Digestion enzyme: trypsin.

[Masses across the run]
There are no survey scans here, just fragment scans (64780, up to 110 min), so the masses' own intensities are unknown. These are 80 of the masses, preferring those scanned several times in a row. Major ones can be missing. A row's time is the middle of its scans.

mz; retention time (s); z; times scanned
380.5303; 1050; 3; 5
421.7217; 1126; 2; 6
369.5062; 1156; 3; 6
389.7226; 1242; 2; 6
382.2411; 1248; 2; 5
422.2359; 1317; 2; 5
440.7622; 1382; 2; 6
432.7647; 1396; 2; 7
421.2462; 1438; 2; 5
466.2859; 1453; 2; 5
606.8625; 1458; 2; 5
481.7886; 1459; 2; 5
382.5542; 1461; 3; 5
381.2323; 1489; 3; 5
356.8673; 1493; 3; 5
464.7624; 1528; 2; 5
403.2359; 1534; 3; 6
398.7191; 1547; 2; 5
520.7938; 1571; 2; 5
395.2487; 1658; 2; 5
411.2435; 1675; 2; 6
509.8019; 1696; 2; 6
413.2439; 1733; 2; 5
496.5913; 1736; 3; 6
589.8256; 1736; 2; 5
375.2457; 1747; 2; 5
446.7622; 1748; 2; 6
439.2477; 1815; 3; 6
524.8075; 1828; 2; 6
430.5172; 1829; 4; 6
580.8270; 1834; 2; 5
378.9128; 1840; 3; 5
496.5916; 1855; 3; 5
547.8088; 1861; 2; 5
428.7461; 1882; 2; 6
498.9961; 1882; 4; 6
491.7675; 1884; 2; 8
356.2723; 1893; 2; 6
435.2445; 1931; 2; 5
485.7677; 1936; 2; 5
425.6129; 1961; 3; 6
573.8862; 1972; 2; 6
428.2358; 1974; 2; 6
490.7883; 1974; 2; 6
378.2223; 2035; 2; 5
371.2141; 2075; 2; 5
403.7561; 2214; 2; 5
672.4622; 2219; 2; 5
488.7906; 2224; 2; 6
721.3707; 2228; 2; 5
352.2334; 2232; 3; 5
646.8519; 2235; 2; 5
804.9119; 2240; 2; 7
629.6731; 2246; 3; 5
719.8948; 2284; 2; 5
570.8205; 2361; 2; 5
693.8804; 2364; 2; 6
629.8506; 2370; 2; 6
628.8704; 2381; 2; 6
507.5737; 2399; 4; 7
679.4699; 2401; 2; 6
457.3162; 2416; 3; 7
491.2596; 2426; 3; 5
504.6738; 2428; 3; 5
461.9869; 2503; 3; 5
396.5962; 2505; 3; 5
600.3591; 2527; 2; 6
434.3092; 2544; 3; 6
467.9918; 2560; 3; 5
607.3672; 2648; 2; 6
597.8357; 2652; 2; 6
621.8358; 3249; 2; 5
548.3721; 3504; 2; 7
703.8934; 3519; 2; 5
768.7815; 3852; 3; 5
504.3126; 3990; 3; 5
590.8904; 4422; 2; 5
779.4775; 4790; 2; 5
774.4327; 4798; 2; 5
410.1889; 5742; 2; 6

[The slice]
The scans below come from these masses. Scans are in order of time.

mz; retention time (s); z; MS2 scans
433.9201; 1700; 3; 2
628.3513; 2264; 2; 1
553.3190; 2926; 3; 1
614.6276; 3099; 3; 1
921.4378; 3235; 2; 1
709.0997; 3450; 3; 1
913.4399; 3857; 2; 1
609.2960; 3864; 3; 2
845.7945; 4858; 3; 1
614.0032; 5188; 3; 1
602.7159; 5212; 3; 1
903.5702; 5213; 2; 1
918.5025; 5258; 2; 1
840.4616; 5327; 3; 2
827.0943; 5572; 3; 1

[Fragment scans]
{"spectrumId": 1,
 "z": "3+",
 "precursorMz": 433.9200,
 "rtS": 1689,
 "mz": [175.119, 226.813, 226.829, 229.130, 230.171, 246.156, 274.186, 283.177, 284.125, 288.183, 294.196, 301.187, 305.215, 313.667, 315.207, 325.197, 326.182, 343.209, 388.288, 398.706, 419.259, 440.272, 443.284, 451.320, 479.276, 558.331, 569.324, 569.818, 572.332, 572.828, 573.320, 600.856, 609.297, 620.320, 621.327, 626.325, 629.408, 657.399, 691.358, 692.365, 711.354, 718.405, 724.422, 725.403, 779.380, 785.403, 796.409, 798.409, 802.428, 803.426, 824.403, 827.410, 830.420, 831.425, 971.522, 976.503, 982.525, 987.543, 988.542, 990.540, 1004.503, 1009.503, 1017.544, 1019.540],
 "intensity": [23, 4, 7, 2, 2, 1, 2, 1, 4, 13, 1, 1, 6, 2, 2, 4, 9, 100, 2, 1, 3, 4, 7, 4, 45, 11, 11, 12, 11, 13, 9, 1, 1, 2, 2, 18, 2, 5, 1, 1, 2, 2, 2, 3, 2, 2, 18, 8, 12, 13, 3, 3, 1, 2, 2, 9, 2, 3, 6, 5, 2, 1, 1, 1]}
Rank 1: (+304.21)-NRVPADPAR
How sure: 0.99
Other possibilities: none found
Matched peaks: 343.209 = y3, 479.276 = b6 2+, 175.119 = y1, 626.325 = y6, 288.183 = b2 2+, 558.331 = b2-NH3, 326.182 = y3-NH3, 305.215 = whole tag, 657.399 = b3-NH3, 325.197 = y3-H2O, 284.125 = int. PAD, 419.259 = b1, 313.667 = y6 2+, 229.130 = y2-NH3, 609.297 = y6-NH3, 246.156 = y2

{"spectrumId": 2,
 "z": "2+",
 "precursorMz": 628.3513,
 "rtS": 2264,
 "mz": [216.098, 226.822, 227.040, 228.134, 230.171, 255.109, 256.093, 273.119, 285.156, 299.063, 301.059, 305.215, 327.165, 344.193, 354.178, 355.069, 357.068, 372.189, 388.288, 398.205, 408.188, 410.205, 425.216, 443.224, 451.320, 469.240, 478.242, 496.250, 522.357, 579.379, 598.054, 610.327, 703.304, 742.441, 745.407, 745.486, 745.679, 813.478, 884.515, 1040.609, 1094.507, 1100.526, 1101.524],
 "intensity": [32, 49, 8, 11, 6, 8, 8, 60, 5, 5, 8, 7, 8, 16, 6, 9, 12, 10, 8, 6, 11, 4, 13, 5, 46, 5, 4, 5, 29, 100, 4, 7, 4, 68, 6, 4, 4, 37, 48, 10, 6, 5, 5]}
Rank 1: SQGVAAYGAK(+304.21)
How sure: 0.99
Other possibilities: none found
Matched peaks: 579.379 = y3, 742.441 = y4, 273.119 = b3, 884.515 = y6, 451.320 = y1, 813.478 = y5, 216.098 = b2, 522.357 = y2, 344.193 = a4, 425.216 = b5-H2O, 228.134 = int. GVA, 372.189 = b4, 1040.609 = y8, 256.093 = b3-NH3, 255.109 = b3-H2O, 305.215 = whole tag, 354.178 = b4-H2O, 443.224 = b5, 285.156 = int. QGV, 496.250 = b6-H2O

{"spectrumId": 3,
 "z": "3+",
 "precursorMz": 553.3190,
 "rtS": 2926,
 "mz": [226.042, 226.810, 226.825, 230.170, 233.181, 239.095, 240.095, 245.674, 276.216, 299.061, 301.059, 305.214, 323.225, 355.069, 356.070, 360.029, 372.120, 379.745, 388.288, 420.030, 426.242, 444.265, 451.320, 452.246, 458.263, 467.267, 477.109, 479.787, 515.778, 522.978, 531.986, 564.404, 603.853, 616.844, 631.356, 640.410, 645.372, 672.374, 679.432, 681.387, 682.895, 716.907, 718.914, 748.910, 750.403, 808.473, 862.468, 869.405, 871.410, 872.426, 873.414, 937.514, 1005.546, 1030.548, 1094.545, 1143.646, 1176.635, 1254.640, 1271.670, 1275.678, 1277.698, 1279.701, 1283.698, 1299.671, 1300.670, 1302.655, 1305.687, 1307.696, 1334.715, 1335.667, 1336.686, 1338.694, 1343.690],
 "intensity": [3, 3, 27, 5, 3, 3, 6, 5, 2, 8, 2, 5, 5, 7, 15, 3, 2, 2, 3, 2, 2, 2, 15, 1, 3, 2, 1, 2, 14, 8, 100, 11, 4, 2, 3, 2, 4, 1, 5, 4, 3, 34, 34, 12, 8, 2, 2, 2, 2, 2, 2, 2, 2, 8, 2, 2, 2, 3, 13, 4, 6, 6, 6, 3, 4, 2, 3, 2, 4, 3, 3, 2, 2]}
Rank 1: (+304.21)-M(+15.99)RIEEDLK(+304.21)
How sure: 0.90
Other possibilities: none found
Matched peaks: 531.986 = parent-CH4SO 3+, 451.320 = y1, 564.404 = y2, 1030.548 = b6-CH4SO, 679.432 = y3, 305.214 = whole tag, 603.853 = y7 2+, 808.473 = y4, 1094.545 = b6, 937.514 = y5, 452.246 = b1

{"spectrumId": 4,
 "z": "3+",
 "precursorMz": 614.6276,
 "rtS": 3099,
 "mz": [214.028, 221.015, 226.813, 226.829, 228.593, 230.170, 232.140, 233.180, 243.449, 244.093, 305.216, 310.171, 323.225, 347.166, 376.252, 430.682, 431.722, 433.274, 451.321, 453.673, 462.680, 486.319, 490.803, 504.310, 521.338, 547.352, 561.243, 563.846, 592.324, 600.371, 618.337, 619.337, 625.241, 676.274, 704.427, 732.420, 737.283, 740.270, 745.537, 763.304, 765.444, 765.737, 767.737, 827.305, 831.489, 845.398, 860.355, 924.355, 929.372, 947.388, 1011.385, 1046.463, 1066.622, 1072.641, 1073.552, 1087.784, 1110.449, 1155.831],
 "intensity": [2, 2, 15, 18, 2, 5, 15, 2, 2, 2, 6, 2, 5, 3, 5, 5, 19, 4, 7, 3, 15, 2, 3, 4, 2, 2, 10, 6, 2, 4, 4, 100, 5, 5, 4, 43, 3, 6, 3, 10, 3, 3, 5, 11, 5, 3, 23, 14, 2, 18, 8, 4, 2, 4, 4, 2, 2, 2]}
Rank 1: (+304.21)-AGADIVSPSDMM(+15.99)DGR
How sure: 0.65
Other possibilities: (+304.21)-AGADIVSPSDM(+15.99)MDGR [0.35]
Matched peaks (first sequence): 619.337 = b4, 732.420 = b5, 860.355 = y8-CH4SO, 947.388 = y9-CH4SO, 462.680 = y8 2+, 232.140 = y2, 924.355 = y8, 827.305 = y7, 561.243 = y5-CH4SO, 763.304 = y7-CH4SO, 1011.385 = y9, 740.270 = y6, 305.216 = whole tag, 831.489 = b6, 676.274 = y6-CH4SO, 376.252 = b1, 430.682 = y8-CH4SO 2+, 625.241 = y5, 433.274 = b2, 1046.463 = y10-CH4SO, 504.310 = b3, 704.427 = a5, 453.673 = y8-H2O 2+, 347.166 = y3, 1110.449 = y10, 244.093 = int. GAD

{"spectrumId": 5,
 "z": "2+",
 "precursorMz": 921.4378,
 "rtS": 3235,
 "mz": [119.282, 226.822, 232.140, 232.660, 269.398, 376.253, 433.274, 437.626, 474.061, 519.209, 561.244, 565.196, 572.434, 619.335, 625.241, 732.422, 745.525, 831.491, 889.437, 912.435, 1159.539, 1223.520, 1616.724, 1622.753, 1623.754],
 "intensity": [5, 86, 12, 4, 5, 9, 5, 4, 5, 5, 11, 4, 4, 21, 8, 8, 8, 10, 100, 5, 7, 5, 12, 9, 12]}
Rank 1: (+304.21)-AGADIVSPSDMM(+15.99)DGR
How sure: 0.60
Other possibilities: (+304.21)-AGADIVSPSDM(+15.99)MDGR [0.35]
Matched peaks (first sequence): 889.437 = parent-CH4SO 2+, 619.335 = b4, 232.140 = y2, 561.244 = y5-CH4SO, 831.491 = b6, 376.253 = b1, 732.422 = b5, 625.241 = y5, 1159.539 = y11-CH4SO, 433.274 = b2, 1223.520 = y11, 912.435 = parent-H2O 2+

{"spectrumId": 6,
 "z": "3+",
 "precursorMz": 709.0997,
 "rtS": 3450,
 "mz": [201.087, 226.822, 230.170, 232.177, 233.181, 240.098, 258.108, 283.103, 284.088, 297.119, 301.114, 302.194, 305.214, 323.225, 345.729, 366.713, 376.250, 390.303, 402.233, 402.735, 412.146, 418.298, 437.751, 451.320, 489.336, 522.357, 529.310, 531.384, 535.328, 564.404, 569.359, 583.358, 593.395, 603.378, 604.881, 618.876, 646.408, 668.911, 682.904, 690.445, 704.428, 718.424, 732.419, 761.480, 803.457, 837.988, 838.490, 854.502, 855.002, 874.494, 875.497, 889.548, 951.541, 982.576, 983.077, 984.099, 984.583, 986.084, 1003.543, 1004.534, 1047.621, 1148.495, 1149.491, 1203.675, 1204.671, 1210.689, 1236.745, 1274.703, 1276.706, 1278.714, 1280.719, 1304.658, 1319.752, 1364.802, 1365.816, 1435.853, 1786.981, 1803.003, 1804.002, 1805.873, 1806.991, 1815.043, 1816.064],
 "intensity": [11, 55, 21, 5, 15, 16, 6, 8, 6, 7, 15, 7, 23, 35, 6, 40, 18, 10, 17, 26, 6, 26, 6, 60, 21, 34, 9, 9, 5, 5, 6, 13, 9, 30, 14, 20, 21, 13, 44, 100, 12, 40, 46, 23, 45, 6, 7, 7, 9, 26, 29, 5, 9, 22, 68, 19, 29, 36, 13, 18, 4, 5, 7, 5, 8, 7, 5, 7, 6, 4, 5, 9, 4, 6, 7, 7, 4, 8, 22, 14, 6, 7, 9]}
Rank 1: unidentified

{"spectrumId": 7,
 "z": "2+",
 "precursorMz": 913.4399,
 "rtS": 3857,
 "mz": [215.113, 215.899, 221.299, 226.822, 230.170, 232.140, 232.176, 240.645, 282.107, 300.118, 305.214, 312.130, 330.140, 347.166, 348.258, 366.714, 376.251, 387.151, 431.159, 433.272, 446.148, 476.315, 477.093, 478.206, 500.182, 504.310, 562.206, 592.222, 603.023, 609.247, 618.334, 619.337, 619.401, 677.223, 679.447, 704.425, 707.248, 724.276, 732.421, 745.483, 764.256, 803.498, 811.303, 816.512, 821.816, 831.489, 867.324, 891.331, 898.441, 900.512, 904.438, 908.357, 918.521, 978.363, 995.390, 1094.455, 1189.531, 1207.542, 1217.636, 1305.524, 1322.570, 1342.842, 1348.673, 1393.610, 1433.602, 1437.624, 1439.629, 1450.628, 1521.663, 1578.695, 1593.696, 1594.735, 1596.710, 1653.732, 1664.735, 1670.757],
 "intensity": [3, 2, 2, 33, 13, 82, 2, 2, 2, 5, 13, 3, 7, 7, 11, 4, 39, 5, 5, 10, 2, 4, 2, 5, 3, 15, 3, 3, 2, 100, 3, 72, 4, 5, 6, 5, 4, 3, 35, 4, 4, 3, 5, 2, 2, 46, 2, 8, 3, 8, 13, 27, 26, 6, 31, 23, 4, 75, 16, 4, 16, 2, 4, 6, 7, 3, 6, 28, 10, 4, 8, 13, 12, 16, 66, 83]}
Rank 1: (+304.21)-AGADIVSPSDMMDGR
How sure: 0.99
Other possibilities: none found
Matched peaks: 609.247 = y5, 232.140 = y2, 1207.542 = y11, 619.337 = b4, 831.489 = b6, 376.251 = b1, 732.421 = b5, 995.390 = y9, 1450.628 = y14, 908.357 = y8, 918.521 = b7, 1094.455 = y10, 1322.570 = y12, 1217.636 = b10, 504.310 = b3, 305.214 = whole tag, 904.438 = parent-H2O 2+, 1594.735 = b13, 348.258 = a1, 433.272 = b2, 900.512 = b7-H2O, 891.331 = y8-NH3, 1433.602 = y14-NH3, 347.166 = y3, 330.140 = y3-NH3, 1393.610 = y13, 978.363 = y9-NH3, 387.151 = int. SPSD, 811.303 = y7, 478.206 = y4, 431.159 = int. PSDM, 704.425 = a5, 300.118 = int. PSD, 677.223 = int. PSDMMD, 1348.673 = b11, 707.248 = y6-NH3, 476.315 = a3, 1189.531 = y11-H2O, 724.276 = y6, 803.498 = a6, 592.222 = y5-NH3, 215.113 = y2-NH3, 282.107 = int. PSD-H2O

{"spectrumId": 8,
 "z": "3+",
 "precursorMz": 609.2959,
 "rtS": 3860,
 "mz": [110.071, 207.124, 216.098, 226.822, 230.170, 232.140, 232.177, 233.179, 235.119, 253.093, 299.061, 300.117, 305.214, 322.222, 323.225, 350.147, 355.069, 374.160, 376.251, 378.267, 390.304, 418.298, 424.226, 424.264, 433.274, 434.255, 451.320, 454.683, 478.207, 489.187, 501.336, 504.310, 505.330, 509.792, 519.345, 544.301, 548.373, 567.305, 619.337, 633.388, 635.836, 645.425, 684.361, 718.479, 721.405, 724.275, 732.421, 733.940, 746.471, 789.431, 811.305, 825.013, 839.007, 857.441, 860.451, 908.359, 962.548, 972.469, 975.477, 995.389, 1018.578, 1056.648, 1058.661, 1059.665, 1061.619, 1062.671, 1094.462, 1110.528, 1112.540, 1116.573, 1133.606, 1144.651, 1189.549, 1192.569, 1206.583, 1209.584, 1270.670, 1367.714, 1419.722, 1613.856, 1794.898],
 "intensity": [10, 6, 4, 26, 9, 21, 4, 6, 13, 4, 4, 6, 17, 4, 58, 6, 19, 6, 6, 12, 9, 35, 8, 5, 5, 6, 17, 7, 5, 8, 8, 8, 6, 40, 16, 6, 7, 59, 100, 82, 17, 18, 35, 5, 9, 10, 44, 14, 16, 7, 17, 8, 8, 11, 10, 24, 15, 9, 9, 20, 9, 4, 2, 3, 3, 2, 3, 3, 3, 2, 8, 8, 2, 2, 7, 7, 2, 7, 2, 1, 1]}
Same neutral mass as scan 7, at another charge and at about the same time. Shared peaks include scan 7's b5, y2, y4, y6, y7, y8, y9 and y10.
Rank 1: (+304.21)-AGADIVSPSDMMDGR
How sure: 0.99
Other possibilities: none found
Matched peaks: 619.337 = b4, 732.421 = b5, 908.359 = y8, 232.140 = y2, 995.389 = y9, 811.305 = y7, 305.214 = whole tag, 724.275 = y6, 504.310 = b3, 454.683 = y8 2+, 300.117 = int. PSD, 376.251 = b1, 433.274 = b2, 478.207 = y4, 1094.462 = y10

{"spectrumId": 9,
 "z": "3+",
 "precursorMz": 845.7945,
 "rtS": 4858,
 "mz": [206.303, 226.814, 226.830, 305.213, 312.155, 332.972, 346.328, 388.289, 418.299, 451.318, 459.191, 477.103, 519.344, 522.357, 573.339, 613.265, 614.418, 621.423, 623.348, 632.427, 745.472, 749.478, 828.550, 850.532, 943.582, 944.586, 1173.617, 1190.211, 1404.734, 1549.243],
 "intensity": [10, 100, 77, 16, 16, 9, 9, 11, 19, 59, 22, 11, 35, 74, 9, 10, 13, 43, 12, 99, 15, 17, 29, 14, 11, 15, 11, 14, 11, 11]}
Rank 1: (+304.21)-LTIPVDM(+15.99)ATEFM(+15.99)TQVAK(+304.21)
How sure: 0.99
Other possibilities: none found
Matched peaks: 632.427 = b3, 522.357 = y2, 451.318 = y1, 621.423 = y3, 519.344 = b2, 828.550 = b5, 459.191 = int. PVDM(+15.99), 418.299 = b1, 749.478 = y4, 305.213 = whole tag, 312.155 = int. PVD, 850.532 = y5, 614.418 = b3-H2O, 943.582 = b6

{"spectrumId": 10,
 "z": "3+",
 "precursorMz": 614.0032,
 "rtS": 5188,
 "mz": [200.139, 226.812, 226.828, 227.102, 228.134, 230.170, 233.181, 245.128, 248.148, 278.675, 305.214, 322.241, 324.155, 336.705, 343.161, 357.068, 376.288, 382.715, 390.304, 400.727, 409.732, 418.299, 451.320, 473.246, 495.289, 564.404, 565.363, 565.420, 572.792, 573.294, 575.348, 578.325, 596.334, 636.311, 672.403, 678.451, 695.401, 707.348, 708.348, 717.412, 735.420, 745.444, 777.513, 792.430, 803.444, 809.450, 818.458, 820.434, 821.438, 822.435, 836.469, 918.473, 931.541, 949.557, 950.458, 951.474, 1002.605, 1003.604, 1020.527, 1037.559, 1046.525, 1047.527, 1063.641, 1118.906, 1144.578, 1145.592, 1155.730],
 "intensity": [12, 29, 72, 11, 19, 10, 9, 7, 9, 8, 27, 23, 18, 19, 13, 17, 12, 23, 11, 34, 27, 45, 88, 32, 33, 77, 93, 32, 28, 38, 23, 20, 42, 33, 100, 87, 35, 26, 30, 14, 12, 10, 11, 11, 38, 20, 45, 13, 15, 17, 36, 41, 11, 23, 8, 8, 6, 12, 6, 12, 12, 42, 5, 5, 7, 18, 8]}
Rank 1: (+304.21)-W(+3.99)TVNLDMPSLSLR
How sure: 0.90
Other possibilities: none found
Matched peaks: 672.403 = y6, 596.334 = b2, 918.473 = y8, 573.294 = y10 2+, 803.444 = y7, 695.401 = b3, 495.289 = b1, 305.214 = whole tag, 575.348 = y5, 809.450 = b4, 578.325 = b2-H2O, 336.705 = y6 2+, 1145.592 = y10, 343.161 = int. NLD, 1037.559 = b6, 792.430 = b4-NH3, 1020.527 = b6-NH3

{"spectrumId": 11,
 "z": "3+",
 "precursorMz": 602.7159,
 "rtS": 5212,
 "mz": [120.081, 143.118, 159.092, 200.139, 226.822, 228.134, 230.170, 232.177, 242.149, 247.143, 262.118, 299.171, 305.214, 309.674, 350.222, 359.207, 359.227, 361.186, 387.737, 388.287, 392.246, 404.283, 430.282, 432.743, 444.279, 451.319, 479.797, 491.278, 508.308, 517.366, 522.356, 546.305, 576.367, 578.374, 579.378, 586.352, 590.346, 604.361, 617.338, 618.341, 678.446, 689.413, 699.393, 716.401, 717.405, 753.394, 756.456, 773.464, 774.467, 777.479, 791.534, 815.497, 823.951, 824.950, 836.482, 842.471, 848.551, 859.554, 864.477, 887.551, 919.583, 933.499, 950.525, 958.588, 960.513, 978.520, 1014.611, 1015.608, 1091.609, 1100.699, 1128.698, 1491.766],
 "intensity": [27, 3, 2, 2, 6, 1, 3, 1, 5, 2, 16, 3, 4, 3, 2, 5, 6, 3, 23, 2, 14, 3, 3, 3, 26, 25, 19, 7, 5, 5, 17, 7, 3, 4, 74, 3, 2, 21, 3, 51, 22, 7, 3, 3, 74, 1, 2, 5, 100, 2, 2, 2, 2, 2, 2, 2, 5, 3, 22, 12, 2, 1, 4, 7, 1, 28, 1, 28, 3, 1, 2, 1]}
Rank 1: (+304.21)-GEILGIAGLVGAK(+304.21)
How sure: 0.99
Other possibilities: none found
Matched peaks: 774.467 = b5, 579.378 = y3, 1015.608 = b8, 451.319 = y1, 678.446 = y4, 604.361 = b3, 522.356 = y2, 887.551 = b6, 958.588 = b7, 491.278 = b2, 848.551 = y6, 242.149 = int. GIA, 305.214 = whole tag, 299.171 = int. GIAG, 859.554 = a6, 586.352 = b3-H2O, 576.367 = a3, 756.456 = b5-H2O, 1128.698 = b9, 919.583 = y7, 791.534 = y5, 228.134 = int. VGA, 1100.699 = a9

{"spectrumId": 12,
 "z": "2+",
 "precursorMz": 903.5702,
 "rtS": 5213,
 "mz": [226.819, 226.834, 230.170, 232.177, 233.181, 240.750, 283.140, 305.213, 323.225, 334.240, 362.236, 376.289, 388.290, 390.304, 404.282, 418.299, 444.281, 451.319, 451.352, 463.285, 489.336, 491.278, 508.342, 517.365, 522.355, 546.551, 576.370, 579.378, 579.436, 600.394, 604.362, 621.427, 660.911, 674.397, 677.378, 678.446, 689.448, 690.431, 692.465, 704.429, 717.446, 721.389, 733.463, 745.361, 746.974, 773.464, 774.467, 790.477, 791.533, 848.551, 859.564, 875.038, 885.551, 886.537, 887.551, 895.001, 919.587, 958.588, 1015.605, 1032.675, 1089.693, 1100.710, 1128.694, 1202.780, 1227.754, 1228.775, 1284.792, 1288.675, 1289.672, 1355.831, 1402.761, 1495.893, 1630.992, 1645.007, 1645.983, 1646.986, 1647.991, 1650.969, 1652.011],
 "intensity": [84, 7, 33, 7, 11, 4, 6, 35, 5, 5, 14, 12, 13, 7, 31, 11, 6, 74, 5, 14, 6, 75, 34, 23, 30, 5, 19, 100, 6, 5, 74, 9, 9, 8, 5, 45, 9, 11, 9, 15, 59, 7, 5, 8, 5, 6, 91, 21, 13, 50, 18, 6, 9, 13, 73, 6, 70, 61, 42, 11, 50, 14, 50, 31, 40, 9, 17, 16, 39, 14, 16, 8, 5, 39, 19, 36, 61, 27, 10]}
The same neutral mass as scan 11, at another charge and at about the same time. The peaks in common include scan 11's b9, y1, y2, y3, y4, y5, y6 and y7.
Rank 1: (+304.21)-GEILGIAGLVGAK(+304.21)
How sure: 0.99
Other possibilities: none found
Matched peaks: 579.378 = y3, 774.467 = b5, 491.278 = b2, 451.319 = y1, 604.362 = b3, 887.551 = b6, 919.587 = y7, 958.588 = b7, 717.446 = b4, 848.551 = y6, 1089.693 = y9, 1128.694 = b9, 678.446 = y4, 1015.605 = b8, 1227.754 = b10, 305.213 = whole tag, 1202.780 = y10, 522.355 = y2, 576.370 = a3, 1284.792 = b11, 1355.831 = b12, 362.236 = b1, 463.285 = a2, 791.533 = y5, 1032.675 = y8, 689.448 = a4, 334.240 = a1

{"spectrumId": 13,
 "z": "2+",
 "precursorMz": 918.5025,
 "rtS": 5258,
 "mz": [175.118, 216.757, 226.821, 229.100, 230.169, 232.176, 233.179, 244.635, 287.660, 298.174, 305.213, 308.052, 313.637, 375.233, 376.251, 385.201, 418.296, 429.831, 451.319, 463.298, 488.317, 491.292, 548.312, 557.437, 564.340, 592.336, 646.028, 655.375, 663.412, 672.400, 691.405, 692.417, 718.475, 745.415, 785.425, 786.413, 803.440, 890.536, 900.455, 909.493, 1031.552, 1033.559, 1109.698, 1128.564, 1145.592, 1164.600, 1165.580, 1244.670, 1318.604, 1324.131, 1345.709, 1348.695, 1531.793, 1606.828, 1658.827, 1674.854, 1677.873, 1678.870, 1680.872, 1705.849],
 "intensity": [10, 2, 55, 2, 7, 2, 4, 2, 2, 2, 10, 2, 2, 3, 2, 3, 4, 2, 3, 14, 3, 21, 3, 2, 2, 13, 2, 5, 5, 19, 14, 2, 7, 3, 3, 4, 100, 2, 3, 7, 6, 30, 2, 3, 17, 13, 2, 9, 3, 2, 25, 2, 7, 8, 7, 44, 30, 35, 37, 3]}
Against scan 10, the neutral mass is about 4.00 Da lighter. Shared peaks include scan 10's y6, y7 and y10. Shifted by that mass: that scan's b1 to 491.292, b2 to 592.336, b3 to 691.405, b6 to 1033.559.
Rank 1: (+304.21)-WTVNLDMPSLSLR
How sure: 0.99
Other possibilities: none found
Matched peaks: 803.440 = y7, 1033.559 = b6, 1345.709 = y12, 491.292 = b1, 672.400 = y6, 1145.592 = y10, 691.405 = b3, 463.298 = a1, 1164.600 = b7, 592.336 = b2, 175.118 = y1, 305.213 = whole tag, 1244.670 = y11, 909.493 = parent-H2O 2+, 1031.552 = y9, 663.412 = a3, 655.375 = y6-NH3, 786.413 = y7-NH3, 1128.564 = y10-NH3, 785.425 = y7-H2O, 375.233 = y3, 900.455 = y8-H2O, 488.317 = y4, 1348.695 = b9, 564.340 = a2, 298.174 = int. PSL, 229.100 = int. MP

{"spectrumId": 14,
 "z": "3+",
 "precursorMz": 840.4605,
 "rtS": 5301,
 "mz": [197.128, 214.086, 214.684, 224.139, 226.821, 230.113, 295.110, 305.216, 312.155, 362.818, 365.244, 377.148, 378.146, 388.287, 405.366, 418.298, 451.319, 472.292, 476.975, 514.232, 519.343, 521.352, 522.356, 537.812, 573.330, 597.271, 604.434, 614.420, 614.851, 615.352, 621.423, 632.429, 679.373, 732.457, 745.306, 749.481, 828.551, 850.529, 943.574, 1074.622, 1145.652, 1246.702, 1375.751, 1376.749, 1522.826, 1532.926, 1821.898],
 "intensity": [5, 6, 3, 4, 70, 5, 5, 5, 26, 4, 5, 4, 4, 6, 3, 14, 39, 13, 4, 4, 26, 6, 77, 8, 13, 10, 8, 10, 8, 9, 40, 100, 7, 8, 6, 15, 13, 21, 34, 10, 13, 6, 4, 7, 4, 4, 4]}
Compared with scan 9, this peptide measures about 16.00 Da lighter. The peaks in common include that scan's b3, b5, b6, y1, y2, y3, y4 and y5.
Rank 1: (+304.21)-LTIPVDMATEFM(+15.99)TQVAK(+304.21)
How sure: 0.99
Other possibilities: none found
Matched peaks: 632.429 = b3, 522.356 = y2, 621.423 = y3, 451.319 = y1, 943.574 = b6, 519.343 = b2, 312.155 = int. PVD, 850.529 = y5, 749.481 = y4, 418.298 = b1, 1145.652 = b8, 828.551 = b5, 614.420 = b3-H2O, 1074.622 = b7, 604.434 = a3, 732.457 = y4-NH3, 1246.702 = b9, 305.216 = whole tag, 230.113 = int. TQ, 295.110 = int. FM(+15.99), 197.128 = int. PV, 514.232 = int. PVDMA, 1522.826 = b11, 1375.751 = b10, 377.148 = int. M(+15.99)TQ

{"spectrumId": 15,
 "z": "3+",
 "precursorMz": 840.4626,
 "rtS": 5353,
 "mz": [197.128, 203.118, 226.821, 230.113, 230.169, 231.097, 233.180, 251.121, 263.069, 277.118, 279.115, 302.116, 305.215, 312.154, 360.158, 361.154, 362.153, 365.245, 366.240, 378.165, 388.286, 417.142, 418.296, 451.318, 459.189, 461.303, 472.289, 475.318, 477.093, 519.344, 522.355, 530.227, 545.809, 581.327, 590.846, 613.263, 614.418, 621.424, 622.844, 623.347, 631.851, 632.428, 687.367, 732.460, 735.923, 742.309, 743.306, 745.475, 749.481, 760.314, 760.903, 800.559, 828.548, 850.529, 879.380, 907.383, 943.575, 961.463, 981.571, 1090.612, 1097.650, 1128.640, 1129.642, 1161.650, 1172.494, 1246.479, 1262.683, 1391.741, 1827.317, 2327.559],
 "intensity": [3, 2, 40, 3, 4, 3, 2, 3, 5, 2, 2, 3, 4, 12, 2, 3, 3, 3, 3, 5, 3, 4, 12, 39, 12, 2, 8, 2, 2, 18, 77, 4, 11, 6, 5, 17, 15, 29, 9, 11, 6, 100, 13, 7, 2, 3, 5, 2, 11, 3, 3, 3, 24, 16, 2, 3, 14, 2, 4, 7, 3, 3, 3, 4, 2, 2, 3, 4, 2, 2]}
Same precursor as scan 14. A modification may sit on another residue here, which would move the fragments between the two sites. Shared peaks include scan 14's b3, b5, b6, y1, y2, y3, y4 and y5.
Rank 1: (+304.21)-LTIPVDM(+15.99)ATEFMTQVAK(+304.21)
How sure: 0.99
Other possibilities: none found
Matched peaks: 632.428 = b3, 522.355 = y2, 451.318 = y1, 621.424 = y3, 828.548 = b5, 519.344 = b2, 850.529 = y5, 614.418 = b3-H2O, 943.575 = b6, 312.154 = int. PVD, 418.296 = b1, 459.189 = int. PVDM(+15.99), 749.481 = y4, 732.460 = y4-NH3, 1090.612 = b7, 263.069 = int. DM(+15.99), 378.165 = int. TEF, 1161.650 = b8, 981.571 = y6, 1391.741 = b10, 530.227 = int. PVDM(+15.99)A, 305.215 = whole tag, 251.121 = int. FM-CO, 1129.642 = y7 M+1, 800.559 = a5, 1128.640 = y7, 1097.650 = b8-CH4SO, 230.113 = int. TQ, 1262.683 = b9, 361.154 = int. MTQ, 231.097 = int. TE, 197.128 = int. PV, 277.118 = int. EF, 279.115 = int. FM

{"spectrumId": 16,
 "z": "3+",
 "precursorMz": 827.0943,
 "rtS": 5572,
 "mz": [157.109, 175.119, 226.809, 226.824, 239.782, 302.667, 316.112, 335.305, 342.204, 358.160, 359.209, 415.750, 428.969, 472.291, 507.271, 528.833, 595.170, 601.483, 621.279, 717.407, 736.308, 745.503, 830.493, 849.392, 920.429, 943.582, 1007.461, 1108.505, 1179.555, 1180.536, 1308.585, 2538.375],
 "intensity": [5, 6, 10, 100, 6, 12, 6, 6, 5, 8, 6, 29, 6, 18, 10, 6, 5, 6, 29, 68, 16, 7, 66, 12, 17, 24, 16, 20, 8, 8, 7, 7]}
Rank 1: (+304.21)-DSPILILDEATSALDTESER
How sure: 0.99
Other possibilities: none found
Matched peaks: 717.407 = b4, 830.493 = b5, 621.279 = y5, 943.582 = b6, 1108.505 = y10, 920.429 = y8, 1007.461 = y9, 736.308 = y6, 849.392 = y7, 507.271 = b2, 1179.555 = y11, 358.160 = int. LDE, 1308.585 = y12, 316.112 = int. DEA, 175.119 = y1, 342.204 = int. ILD, 157.109 = y1-H2O

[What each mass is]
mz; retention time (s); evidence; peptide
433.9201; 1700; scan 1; (+304.21)-NRVPADPAR
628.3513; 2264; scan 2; SQGVAAYGAK(+304.21)
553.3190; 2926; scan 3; (+304.21)-M(+15.99)RIEEDLK(+304.21)
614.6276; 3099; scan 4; (+304.21)-AGADIVSPSDMM(+15.99)DGR (site uncertain)
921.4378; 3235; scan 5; (+304.21)-AGADIVSPSDMM(+15.99)DGR (site uncertain)
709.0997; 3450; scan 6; not assigned
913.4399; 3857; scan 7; (+304.21)-AGADIVSPSDMMDGR
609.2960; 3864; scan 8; (+304.21)-AGADIVSPSDMMDGR
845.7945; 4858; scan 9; (+304.21)-LTIPVDM(+15.99)ATEFM(+15.99)TQVAK(+304.21)
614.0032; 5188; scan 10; (+304.21)-W(+3.99)TVNLDMPSLSLR
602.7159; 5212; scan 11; (+304.21)-GEILGIAGLVGAK(+304.21)
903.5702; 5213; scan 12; (+304.21)-GEILGIAGLVGAK(+304.21)
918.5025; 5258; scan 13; (+304.21)-WTVNLDMPSLSLR
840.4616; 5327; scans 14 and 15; (+304.21)-LTIPVDM(+15.99)ATEFMTQVAK(+304.21)
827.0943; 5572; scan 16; (+304.21)-DSPILILDEATSALDTESER